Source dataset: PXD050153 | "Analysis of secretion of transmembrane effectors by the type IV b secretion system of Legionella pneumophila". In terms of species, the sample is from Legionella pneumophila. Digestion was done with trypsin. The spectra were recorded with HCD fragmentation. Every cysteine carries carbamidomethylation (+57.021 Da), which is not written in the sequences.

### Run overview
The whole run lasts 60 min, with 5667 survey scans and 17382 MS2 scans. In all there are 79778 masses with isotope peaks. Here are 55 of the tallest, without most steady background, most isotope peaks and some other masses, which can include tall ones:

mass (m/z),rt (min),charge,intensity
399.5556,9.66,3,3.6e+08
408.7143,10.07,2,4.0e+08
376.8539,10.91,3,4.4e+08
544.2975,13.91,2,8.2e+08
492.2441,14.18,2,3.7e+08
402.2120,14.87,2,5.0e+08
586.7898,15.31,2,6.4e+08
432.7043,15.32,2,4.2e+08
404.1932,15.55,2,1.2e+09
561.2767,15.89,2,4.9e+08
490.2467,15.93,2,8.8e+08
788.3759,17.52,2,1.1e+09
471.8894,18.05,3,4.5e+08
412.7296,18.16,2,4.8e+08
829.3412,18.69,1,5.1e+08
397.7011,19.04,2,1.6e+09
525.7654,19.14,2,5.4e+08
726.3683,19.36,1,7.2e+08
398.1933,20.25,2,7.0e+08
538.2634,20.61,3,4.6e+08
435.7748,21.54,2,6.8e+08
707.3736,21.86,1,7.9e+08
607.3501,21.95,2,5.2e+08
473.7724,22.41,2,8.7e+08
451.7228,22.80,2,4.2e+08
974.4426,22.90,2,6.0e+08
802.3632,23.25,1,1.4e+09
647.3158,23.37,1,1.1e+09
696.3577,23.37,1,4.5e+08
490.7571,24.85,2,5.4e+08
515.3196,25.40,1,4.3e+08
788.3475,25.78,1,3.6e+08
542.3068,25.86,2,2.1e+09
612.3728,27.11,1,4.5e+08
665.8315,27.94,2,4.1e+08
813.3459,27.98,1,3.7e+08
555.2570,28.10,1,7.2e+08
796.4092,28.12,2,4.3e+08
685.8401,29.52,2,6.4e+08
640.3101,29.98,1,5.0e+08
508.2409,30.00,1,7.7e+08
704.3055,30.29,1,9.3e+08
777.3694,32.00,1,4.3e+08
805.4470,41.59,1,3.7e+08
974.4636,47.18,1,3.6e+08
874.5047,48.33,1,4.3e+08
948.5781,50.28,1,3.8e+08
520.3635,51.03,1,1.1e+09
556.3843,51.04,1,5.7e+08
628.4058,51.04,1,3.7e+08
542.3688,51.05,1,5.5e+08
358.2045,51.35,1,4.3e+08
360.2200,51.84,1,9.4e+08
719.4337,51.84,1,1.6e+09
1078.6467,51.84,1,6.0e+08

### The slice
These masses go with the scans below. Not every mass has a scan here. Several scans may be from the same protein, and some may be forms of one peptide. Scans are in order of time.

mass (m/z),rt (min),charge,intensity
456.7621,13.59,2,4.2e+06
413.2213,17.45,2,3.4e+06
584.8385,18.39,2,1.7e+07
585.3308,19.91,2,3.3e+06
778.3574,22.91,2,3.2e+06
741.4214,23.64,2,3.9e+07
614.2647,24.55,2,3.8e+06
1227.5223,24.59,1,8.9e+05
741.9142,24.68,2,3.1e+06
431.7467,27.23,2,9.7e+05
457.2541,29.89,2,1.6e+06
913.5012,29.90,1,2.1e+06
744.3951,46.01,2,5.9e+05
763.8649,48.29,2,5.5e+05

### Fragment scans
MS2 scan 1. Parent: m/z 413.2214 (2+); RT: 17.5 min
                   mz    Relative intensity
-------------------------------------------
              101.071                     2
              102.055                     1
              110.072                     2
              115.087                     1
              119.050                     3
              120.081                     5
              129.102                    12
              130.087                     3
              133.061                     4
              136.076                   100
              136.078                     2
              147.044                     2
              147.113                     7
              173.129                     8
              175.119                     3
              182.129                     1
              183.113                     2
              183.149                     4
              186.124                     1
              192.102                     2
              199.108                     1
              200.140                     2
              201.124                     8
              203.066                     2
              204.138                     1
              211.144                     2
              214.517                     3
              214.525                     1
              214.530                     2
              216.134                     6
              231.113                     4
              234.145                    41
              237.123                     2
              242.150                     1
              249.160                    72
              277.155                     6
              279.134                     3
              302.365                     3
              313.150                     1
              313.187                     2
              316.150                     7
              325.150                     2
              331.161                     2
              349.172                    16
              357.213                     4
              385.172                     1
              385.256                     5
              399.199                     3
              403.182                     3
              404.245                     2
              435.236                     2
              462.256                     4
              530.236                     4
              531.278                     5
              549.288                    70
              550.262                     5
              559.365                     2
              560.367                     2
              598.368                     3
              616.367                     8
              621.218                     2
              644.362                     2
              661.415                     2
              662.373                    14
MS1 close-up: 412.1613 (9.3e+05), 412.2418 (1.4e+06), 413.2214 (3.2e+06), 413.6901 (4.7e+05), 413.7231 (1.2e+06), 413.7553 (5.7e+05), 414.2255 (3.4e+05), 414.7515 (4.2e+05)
Hits:
* YISLDSK (0.99)
Source protein: Multidrug resistance protein (lpg0720, Q5ZXL1)
Interpreted peaks: y1-H2O (129.10); y1-NH3 (130.09); immonium Y (136.08); y1 (147.11); IS-CO internal (173.13); IS-H2O internal (183.11); IS internal (201.12); DS internal (203.07); y2-H2O (216.13); y2 (234.15); a2 (249.16); b2 (277.16); SLD internal (316.15); y3-H2O (331.16); y3 (349.17); SLDS internal (403.18); y4 (462.26); y5-H2O (531.28); y5 (549.29); y6-H2O (644.36); y6 (662.37)

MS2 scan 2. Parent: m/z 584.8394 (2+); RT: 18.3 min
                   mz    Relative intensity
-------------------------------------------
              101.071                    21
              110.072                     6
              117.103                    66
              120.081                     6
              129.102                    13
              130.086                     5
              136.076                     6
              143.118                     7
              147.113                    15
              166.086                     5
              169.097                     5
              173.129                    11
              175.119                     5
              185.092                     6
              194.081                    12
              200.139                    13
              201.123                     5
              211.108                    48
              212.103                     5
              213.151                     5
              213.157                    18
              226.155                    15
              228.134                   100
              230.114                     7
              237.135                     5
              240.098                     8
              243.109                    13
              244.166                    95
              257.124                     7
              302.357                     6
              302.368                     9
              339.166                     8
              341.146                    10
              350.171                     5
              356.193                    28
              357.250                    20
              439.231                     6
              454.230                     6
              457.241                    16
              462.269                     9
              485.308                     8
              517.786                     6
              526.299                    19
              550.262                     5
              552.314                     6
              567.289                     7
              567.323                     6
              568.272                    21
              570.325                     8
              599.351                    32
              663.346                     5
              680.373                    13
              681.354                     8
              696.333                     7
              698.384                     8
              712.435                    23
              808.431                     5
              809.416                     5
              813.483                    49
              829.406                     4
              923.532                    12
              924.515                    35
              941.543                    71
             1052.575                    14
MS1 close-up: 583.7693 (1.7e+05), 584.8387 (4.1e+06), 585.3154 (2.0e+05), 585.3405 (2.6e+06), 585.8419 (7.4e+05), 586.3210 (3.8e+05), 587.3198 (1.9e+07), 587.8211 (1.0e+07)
Hits:
* VQQTLNQLPK (0.99)
Source protein: Multidrug resistance protein (lpg0720, Q5ZXL1)
Interpreted peaks: immonium Q (101.07); y1-H2O (129.10); y1-NH3 (130.09); y1 (147.11); a2 (200.14); b2-NH3 (211.11); QT-H2O internal (212.10); y2-H2O (226.16); b2 (228.13); QT internal (230.11); NQ internal (243.11); y2 (244.17); QQ internal (257.12); b3-NH3 (339.17); b3 (356.19); y3 (357.25); b4-H2O (439.23); b4 (457.24); y8-H2O²⁺ (462.27); y4 (485.31); y9-H2O²⁺ (526.30); b5-H2O (552.31); b5 (570.33); y5 (599.35); y6 (712.44); y7 (813.48); y8-H2O (923.53); y8-NH3 (924.52); y8 (941.54); y9-NH3 (1052.58)

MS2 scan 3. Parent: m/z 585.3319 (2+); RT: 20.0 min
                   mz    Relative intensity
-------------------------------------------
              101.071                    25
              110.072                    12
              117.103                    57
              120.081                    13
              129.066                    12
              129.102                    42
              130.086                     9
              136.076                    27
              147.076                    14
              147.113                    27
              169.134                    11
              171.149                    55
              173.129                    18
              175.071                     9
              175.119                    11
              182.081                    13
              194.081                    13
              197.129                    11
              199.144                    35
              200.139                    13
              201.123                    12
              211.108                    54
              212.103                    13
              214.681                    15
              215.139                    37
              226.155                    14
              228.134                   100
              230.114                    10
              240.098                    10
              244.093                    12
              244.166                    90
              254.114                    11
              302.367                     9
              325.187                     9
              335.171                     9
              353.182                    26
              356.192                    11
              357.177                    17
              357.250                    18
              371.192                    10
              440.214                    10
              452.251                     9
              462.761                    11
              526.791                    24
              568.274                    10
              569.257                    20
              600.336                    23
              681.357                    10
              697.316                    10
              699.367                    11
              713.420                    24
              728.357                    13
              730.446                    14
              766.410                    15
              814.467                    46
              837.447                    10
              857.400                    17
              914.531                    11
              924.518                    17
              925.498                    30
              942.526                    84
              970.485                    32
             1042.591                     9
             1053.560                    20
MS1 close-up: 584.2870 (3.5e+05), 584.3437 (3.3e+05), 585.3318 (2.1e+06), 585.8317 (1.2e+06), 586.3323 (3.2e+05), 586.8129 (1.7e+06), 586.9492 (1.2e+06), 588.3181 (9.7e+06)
Compared with scan 2, this peptide measures about 0.99 Da heavier. The peaks in common include that scan's b2, b3, y1, y2 and y3. Shifted by that mass: scan 2's y5 to 600.34, y6 to 713.42, y7 to 814.47, y8 to 942.53.
Hits:
* VQQTLNQ(+0.98)LPK (0.60)
* VQQTLN(+0.98)QLPK (0.35)
Source protein: Multidrug resistance protein (lpg0720, Q5ZXL1)
Interpreted peaks for the first candidate: immonium Q (101.07); y1-H2O (129.10); y1-NH3 (130.09); y1 (147.11); TL-H2O internal (197.13); a2 (200.14); b2-NH3 (211.11); QT-H2O internal (212.10); TL internal (215.14); y2-H2O (226.16); b2 (228.13); QT internal (230.11); NQ(+0.98) internal (244.09); y2 (244.17); b3 (356.19); LNQ(+0.98) internal (357.18); y3 (357.25); b4-NH3 (440.21); y8-H2O²⁺ (462.76); y9-H2O²⁺ (526.79); y5 (600.34); y6 (713.42); y7 (814.47); y8-H2O (924.52); y8-NH3 (925.50); y8 (942.53); y9-NH3 (1053.56)

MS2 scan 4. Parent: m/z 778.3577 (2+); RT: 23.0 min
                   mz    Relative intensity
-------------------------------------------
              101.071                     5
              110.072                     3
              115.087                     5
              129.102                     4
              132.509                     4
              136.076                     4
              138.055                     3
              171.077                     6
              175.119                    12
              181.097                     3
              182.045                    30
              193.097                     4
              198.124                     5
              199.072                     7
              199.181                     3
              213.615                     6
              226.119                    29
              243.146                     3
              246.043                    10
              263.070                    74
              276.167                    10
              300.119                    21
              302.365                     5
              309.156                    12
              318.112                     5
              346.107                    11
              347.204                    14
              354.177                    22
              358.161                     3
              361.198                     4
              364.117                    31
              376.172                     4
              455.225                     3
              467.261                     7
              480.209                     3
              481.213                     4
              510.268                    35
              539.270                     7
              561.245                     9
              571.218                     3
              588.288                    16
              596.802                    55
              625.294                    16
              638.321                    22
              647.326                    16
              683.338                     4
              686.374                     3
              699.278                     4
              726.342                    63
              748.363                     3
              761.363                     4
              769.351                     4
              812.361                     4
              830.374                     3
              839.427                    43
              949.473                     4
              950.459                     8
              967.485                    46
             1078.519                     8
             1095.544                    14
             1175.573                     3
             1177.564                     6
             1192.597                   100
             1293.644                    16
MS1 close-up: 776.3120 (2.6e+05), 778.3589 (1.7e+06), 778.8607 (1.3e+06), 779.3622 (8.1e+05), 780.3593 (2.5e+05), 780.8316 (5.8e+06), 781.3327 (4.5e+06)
Hits:
* DM(+15.99)TPQQITDYATR (0.99)
Source protein: Multidrug resistance protein (lpg0720, Q5ZXL1)
Interpreted peaks: immonium Q (101.07); immonium Y (136.08); y1 (175.12); PQ-CO internal (198.12); b2-CH4SO (199.07); PQ internal (226.12); b2 (263.07); y2 (276.17); b3-CH4SO (300.12); b3-H2O (346.11); y3 (347.20); PQQ internal (354.18); b3 (364.12); TPQQ internal (455.23); PQQI internal (467.26); y4 (510.27); y9-H2O²⁺ (539.27); b5-H2O (571.22); y10-NH3²⁺ (588.29); y10²⁺ (596.80); y5 (625.29); y11-H2O²⁺ (638.32); y11²⁺ (647.33); PQQITD internal (683.34); b6-H2O (699.28); y6 (726.34); precursor-H2O²⁺ (769.35); b7-H2O (812.36); b7 (830.37); y7 (839.43); y8-H2O (949.47); y8-NH3 (950.46); y8 (967.49); y9-NH3 (1078.52); y9 (1095.54); y10-NH3 (1175.57); y10 (1192.60); y11 (1293.64)

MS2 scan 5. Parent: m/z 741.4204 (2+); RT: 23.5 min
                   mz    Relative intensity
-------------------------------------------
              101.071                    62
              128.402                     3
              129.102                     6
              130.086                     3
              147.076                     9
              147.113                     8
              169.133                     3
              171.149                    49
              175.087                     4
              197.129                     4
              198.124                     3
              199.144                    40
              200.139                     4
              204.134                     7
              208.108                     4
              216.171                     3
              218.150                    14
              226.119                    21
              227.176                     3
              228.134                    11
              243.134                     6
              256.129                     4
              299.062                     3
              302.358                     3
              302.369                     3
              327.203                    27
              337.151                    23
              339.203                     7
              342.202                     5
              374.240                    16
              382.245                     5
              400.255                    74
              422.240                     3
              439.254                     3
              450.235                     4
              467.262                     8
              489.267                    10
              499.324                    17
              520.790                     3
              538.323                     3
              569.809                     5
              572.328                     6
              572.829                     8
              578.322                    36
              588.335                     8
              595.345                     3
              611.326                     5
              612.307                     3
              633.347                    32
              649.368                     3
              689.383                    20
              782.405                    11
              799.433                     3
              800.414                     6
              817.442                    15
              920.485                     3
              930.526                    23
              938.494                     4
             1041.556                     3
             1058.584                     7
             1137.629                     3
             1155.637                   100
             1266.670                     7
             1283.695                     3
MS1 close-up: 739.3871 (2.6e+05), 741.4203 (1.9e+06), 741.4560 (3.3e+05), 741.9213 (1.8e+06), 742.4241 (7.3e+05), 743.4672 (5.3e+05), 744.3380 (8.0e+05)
Hits:
* VVQPQLQTVDGVAK (0.99)
Source protein: Multidrug resistance protein (lpg0720, Q5ZXL1)
Interpreted peaks: immonium Q (101.07); y1-H2O (129.10); y1-NH3 (130.09); y1 (147.11); a2 (171.15); QP-CO internal (198.12); b2 (199.14); y2-H2O (200.14); y2 (218.15); QP internal (226.12); VQ internal (228.13); b3 (327.20); PQL internal (339.20); y4 (374.24); QPQL internal (467.26); y5 (489.27); y10-H2O²⁺ (520.79); y11-NH3²⁺ (569.81); y11²⁺ (578.32); y6 (588.34); y12-H2O²⁺ (633.35); y7 (689.38); y8-H2O (799.43); y8-NH3 (800.41); y8 (817.44); y9 (930.53); y10-NH3 (1041.56); y10 (1058.58); y11-H2O (1137.63); y11 (1155.64); y12-NH3 (1266.67); y12 (1283.70)

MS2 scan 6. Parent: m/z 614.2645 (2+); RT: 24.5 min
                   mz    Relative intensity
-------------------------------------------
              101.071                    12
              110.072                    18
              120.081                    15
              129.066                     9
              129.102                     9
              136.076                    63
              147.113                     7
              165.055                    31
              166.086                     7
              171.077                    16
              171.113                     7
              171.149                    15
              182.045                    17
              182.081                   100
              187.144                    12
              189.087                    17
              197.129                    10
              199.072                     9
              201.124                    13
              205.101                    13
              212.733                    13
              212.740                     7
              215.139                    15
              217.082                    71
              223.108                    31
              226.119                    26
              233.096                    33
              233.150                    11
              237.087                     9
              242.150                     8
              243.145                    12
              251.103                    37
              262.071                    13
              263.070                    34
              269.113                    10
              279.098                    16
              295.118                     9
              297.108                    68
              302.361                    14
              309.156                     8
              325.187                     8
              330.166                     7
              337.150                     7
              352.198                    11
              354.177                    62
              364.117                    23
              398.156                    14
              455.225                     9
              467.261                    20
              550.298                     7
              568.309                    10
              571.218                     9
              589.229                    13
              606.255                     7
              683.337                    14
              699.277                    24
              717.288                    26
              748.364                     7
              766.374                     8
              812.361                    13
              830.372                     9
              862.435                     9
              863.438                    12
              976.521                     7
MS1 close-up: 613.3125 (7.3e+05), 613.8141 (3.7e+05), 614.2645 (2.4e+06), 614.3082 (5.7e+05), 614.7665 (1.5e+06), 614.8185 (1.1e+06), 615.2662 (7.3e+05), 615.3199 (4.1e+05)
Compared with scan 4, this peptide measures about 328.19 Da lighter. The peaks in common include scan 4's b2, b3 and b7. Moved by the same mass: that scan's y4 to 182.08 (y1 here), y5 to 297.11 (y2 here), y6 to 398.16 (y3 here).
Hits:
* DM(+15.99)TPQQITDY (0.99)
Source protein: Multidrug resistance protein (lpg0720, Q5ZXL1)
Interpreted peaks: immonium Q (101.07); immonium Y (136.08); y1 (182.08); b2-CH4SO (199.07); b2 (263.07); y2-H2O (279.10); y2 (297.11); ITD internal (330.17); PQQ internal (354.18); b3 (364.12); y3 (398.16); TPQQ internal (455.23); PQQI internal (467.26); PQQIT internal (568.31); b5-H2O (571.22); b5 (589.23); PQQITD internal (683.34); b6-H2O (699.28); b6 (717.29); b7-CH4SO (766.37); b7-H2O (812.36); b7 (830.37)

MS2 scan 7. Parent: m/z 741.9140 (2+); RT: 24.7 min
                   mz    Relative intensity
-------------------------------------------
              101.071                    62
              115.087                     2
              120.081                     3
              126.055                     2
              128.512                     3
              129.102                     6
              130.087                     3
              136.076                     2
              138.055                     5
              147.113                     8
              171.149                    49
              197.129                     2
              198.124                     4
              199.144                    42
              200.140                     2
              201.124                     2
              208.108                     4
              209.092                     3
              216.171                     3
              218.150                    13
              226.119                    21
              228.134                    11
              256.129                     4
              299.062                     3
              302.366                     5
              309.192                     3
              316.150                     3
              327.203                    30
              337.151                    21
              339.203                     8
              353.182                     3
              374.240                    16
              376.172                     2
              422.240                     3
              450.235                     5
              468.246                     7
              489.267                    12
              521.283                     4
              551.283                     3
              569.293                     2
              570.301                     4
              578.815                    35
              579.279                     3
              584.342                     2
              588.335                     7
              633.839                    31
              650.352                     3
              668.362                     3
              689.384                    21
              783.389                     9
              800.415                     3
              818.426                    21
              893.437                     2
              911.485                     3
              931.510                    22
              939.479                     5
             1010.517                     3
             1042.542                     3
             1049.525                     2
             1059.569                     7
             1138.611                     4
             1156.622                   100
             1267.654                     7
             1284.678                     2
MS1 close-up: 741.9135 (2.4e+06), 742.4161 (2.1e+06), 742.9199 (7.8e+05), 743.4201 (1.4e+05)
Relative to scan 5, the neutral mass is about 0.99 Da heavier. Shared peaks include that scan's b2, b3, y1, y2, y4, y5, y6 and y7. Shifted by that mass, divided by the ion's charge: scan 5's y8 to 818.43, y9 to 931.51, y10 to 1059.57, y11 to 1156.62, y11²⁺ to 578.82.
Hits:
* VVQPQLQ(+0.98)TVDGVAK (0.99)
Source protein: Multidrug resistance protein (lpg0720, Q5ZXL1)
Interpreted peaks: immonium Q (101.07); y1-H2O (129.10); y1-NH3 (130.09); y1 (147.11); a2 (171.15); QP-CO internal (198.12); b2 (199.14); y2-H2O (200.14); y2-NH3 (201.12); y2 (218.15); QP internal (226.12); VQ internal (228.13); b3-H2O (309.19); TVD internal (316.15); b3 (327.20); PQL internal (339.20); y4 (374.24); PQLQ(+0.98) internal (468.25); y5 (489.27); y10-H2O²⁺ (521.28); PQLQ(+0.98)T internal (569.29); y11-NH3²⁺ (570.30); y11²⁺ (578.82); y6 (588.34); y12-H2O²⁺ (633.84); PQLQ(+0.98)TV internal (668.36); y7 (689.38); y8-H2O (800.42); y8 (818.43); y9 (931.51); y10-NH3 (1042.54); y10 (1059.57); y11-H2O (1138.61); y11 (1156.62); y12-NH3 (1267.65); y12 (1284.68)

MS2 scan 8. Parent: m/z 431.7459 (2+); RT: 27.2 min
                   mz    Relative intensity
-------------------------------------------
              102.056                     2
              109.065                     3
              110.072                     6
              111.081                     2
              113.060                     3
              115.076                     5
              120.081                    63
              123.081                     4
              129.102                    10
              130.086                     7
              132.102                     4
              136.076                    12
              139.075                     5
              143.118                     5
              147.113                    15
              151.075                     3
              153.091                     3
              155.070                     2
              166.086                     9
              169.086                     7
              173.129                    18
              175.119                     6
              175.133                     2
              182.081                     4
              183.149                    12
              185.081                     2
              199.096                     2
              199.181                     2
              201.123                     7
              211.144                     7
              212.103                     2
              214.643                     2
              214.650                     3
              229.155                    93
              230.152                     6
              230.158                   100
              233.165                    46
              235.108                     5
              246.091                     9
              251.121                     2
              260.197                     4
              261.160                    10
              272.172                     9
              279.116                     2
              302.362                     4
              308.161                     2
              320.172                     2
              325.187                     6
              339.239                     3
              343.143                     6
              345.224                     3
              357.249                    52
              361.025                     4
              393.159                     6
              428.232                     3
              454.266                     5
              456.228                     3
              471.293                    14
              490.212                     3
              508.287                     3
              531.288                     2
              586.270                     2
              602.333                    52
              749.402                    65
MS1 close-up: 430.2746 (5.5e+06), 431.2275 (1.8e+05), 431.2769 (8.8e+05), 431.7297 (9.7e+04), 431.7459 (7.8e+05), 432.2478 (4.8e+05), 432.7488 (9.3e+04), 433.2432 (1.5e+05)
Hits:
* IFMNPIK (0.99)
Source protein: Multidrug resistance protein (lpg0720, Q5ZXL1)
Interpreted peaks: immonium F (120.08); y1-H2O (129.10); y1-NH3 (130.09); y1 (147.11); PI-CO internal (183.15); PI internal (211.14); NP internal (212.10); a2 (233.17); MN internal (246.09); FM-CO internal (251.12); y2 (260.20); b2 (261.16); FM internal (279.12); NPI internal (325.19); y3-H2O (339.24); MNP internal (343.14); y3 (357.25); FMN internal (393.16); y4-NH3 (454.27); MNPI internal (456.23); y4 (471.29); FMNP internal (490.21); b5-NH3 (586.27); y5 (602.33); y6 (749.40)

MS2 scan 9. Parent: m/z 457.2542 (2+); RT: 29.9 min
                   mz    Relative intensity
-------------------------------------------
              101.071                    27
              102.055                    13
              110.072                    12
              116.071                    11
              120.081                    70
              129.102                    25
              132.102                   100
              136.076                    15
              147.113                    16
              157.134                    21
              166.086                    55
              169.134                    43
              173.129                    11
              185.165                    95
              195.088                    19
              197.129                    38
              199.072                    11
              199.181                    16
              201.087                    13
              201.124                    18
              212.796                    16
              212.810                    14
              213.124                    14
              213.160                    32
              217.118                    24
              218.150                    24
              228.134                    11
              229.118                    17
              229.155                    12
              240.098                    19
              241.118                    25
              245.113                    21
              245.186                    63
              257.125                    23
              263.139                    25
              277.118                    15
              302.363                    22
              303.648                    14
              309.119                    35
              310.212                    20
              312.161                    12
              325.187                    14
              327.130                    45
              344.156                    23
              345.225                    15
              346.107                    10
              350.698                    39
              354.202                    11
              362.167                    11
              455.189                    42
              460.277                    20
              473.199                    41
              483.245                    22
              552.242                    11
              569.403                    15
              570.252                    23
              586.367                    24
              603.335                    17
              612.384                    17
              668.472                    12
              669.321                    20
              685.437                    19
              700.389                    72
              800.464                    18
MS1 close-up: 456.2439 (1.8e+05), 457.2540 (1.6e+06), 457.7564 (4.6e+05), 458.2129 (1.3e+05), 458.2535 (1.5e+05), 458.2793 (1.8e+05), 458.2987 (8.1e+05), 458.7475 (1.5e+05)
Hits:
* ESQQPVIL (0.95)
Source protein: Multidrug resistance protein (lpg0720, Q5ZXL1)
Interpreted peaks: immonium Q (101.07); a1 (102.06); y1 (132.10); b2-H2O (199.07); y2 (245.19); PVI internal (310.21); QPV internal (325.19); b3-H2O (327.13); SQQ internal (344.16); b4-H2O (455.19); b4 (473.20); b5-H2O (552.24); b5 (570.25); b6 (669.32)

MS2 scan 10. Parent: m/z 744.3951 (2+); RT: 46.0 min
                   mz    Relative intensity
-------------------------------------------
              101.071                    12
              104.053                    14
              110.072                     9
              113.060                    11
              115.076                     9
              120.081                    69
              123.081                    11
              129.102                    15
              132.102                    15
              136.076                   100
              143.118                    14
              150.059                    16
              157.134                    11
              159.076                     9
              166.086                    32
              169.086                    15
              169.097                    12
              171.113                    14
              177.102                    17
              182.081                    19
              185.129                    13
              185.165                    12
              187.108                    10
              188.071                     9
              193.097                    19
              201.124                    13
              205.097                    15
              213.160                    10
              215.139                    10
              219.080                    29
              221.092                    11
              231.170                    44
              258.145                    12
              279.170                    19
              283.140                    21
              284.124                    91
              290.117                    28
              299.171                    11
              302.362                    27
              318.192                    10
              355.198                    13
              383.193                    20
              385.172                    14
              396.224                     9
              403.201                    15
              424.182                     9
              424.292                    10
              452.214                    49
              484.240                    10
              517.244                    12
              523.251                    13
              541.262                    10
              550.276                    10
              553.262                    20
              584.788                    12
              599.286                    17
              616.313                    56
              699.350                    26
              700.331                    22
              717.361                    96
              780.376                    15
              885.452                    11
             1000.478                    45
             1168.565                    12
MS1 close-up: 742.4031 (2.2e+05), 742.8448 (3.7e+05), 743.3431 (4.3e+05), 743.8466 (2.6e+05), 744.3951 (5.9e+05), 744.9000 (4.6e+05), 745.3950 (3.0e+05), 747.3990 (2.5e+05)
Hits:
* M(+15.99)AALNVTPADVSAVL (0.99)
Source protein: Multidrug resistance protein (lpg0720, Q5ZXL1)
Interpreted peaks: immonium M (104.05); y1 (132.10); y2-H2O (213.16); b2 (219.08); y2 (231.17); VSA internal (258.15); PAD internal (284.12); b3 (290.12); ALN internal (299.17); PADV internal (383.19); TPAD internal (385.17); b4 (403.20); b5 (517.24); PADVSA internal (541.26); b6-NH3 (599.29); b6 (616.31); b7-H2O (699.35); b7-NH3 (700.33); b7 (717.36); b9 (885.45); b10 (1000.48); b12-H2O (1168.57)

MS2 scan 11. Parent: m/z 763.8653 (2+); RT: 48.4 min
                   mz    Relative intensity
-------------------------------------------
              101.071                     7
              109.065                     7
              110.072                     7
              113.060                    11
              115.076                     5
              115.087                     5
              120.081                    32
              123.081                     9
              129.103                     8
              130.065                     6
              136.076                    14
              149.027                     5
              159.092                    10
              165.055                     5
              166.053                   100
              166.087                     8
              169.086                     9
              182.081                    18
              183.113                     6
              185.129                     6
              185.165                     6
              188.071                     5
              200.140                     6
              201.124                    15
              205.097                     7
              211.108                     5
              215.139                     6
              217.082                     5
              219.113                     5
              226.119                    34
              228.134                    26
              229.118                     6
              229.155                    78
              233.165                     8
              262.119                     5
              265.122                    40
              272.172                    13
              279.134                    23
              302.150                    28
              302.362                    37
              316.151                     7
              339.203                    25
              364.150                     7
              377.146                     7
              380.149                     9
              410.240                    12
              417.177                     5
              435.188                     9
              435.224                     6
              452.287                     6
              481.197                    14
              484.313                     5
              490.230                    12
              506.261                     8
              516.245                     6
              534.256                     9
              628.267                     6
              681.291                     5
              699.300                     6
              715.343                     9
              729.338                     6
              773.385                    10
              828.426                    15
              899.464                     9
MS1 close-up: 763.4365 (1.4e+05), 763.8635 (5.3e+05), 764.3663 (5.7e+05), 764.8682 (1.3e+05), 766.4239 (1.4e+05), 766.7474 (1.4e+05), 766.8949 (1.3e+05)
Hits:
* LNFDPQIAFTDVM(+15.99) (0.99)
Source protein: Multidrug resistance protein (lpg0720, Q5ZXL1)
Interpreted peaks: immonium Q (101.07); immonium F (120.08); y1 (166.05); a2 (200.14); y2-CH4SO (201.12); b2-NH3 (211.11); b2 (228.13); y2 (265.12); y3-CH4SO (316.15); PQI internal (339.20); FTD internal (364.15); NFD internal (377.15); y3 (380.15); PQIA internal (410.24); AFTD internal (435.19); y4 (481.20); b4 (490.23); y5 (628.27); y6-H2O (681.29); y6 (699.30); b6 (715.34); b7 (828.43); b8 (899.46)

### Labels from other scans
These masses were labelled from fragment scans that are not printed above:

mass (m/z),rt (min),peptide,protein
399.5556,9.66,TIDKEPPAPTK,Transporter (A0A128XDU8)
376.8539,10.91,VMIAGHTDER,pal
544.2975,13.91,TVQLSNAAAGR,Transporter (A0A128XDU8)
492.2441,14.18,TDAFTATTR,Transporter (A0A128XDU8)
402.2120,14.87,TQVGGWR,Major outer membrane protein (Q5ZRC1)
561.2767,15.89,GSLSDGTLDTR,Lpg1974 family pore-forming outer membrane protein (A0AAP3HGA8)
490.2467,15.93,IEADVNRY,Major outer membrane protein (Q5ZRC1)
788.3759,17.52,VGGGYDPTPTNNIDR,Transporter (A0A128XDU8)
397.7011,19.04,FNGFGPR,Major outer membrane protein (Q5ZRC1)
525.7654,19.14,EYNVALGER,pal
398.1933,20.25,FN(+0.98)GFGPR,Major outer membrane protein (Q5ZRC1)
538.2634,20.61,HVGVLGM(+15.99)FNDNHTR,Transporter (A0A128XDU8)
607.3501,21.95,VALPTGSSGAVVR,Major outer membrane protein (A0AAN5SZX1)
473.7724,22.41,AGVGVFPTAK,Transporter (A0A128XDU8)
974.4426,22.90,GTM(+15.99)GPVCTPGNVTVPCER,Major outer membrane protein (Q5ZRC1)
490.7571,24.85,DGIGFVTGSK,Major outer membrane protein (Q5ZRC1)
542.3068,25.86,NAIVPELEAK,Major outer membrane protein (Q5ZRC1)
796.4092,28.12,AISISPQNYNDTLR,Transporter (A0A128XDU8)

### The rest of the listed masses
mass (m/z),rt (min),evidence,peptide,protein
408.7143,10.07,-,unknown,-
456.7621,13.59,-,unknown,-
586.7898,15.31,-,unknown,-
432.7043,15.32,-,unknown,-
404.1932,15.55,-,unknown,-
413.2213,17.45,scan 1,YISLDSK,Multidrug resistance protein (Q5ZXL1)
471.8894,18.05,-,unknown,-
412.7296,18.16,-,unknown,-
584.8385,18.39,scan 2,VQQTLNQLPK,Multidrug resistance protein (Q5ZXL1)
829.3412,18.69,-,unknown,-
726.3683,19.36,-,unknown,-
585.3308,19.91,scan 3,VQQTLNQ(+0.98)LPK (site uncertain),Multidrug resistance protein (Q5ZXL1)
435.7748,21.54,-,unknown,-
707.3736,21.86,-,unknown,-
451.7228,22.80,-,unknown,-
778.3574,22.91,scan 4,DM(+15.99)TPQQITDYATR,Multidrug resistance protein (Q5ZXL1)
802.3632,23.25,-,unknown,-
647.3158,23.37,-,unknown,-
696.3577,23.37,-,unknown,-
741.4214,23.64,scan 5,VVQPQLQTVDGVAK,Multidrug resistance protein (Q5ZXL1)
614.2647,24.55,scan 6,DM(+15.99)TPQQITDY,Multidrug resistance protein (Q5ZXL1)
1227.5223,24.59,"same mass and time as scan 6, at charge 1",DM(+15.99)TPQQITDY,Multidrug resistance protein (Q5ZXL1)
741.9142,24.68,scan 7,VVQPQLQ(+0.98)TVDGVAK,Multidrug resistance protein (Q5ZXL1)
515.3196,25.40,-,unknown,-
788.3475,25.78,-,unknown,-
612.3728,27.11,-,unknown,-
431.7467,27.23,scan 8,IFMNPIK,Multidrug resistance protein (Q5ZXL1)
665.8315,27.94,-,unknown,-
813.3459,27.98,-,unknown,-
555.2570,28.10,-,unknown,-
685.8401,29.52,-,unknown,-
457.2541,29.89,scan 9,ESQQPVIL,Multidrug resistance protein (Q5ZXL1)
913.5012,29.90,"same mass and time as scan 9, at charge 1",ESQQPVIL,Multidrug resistance protein (Q5ZXL1)
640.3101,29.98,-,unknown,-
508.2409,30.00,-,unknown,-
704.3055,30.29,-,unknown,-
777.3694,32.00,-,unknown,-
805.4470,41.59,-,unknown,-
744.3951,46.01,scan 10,M(+15.99)AALNVTPADVSAVL,Multidrug resistance protein (Q5ZXL1)
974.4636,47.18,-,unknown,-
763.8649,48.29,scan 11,LNFDPQIAFTDVM(+15.99),Multidrug resistance protein (Q5ZXL1)
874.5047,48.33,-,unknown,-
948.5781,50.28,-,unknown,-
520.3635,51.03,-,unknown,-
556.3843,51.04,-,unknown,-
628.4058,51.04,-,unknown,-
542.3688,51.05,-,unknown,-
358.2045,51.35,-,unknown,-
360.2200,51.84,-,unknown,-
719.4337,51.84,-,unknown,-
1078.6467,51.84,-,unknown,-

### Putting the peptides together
- Scans 1, 2, 3, 4, 5, 6, 7, 8, 9, 10 and 11: 9 peptides of Multidrug resistance protein (lpg0720, Q5ZXL1). These scans cover residues 97-109, 112-129, 140-173 and 186-207 of its 1015 residues.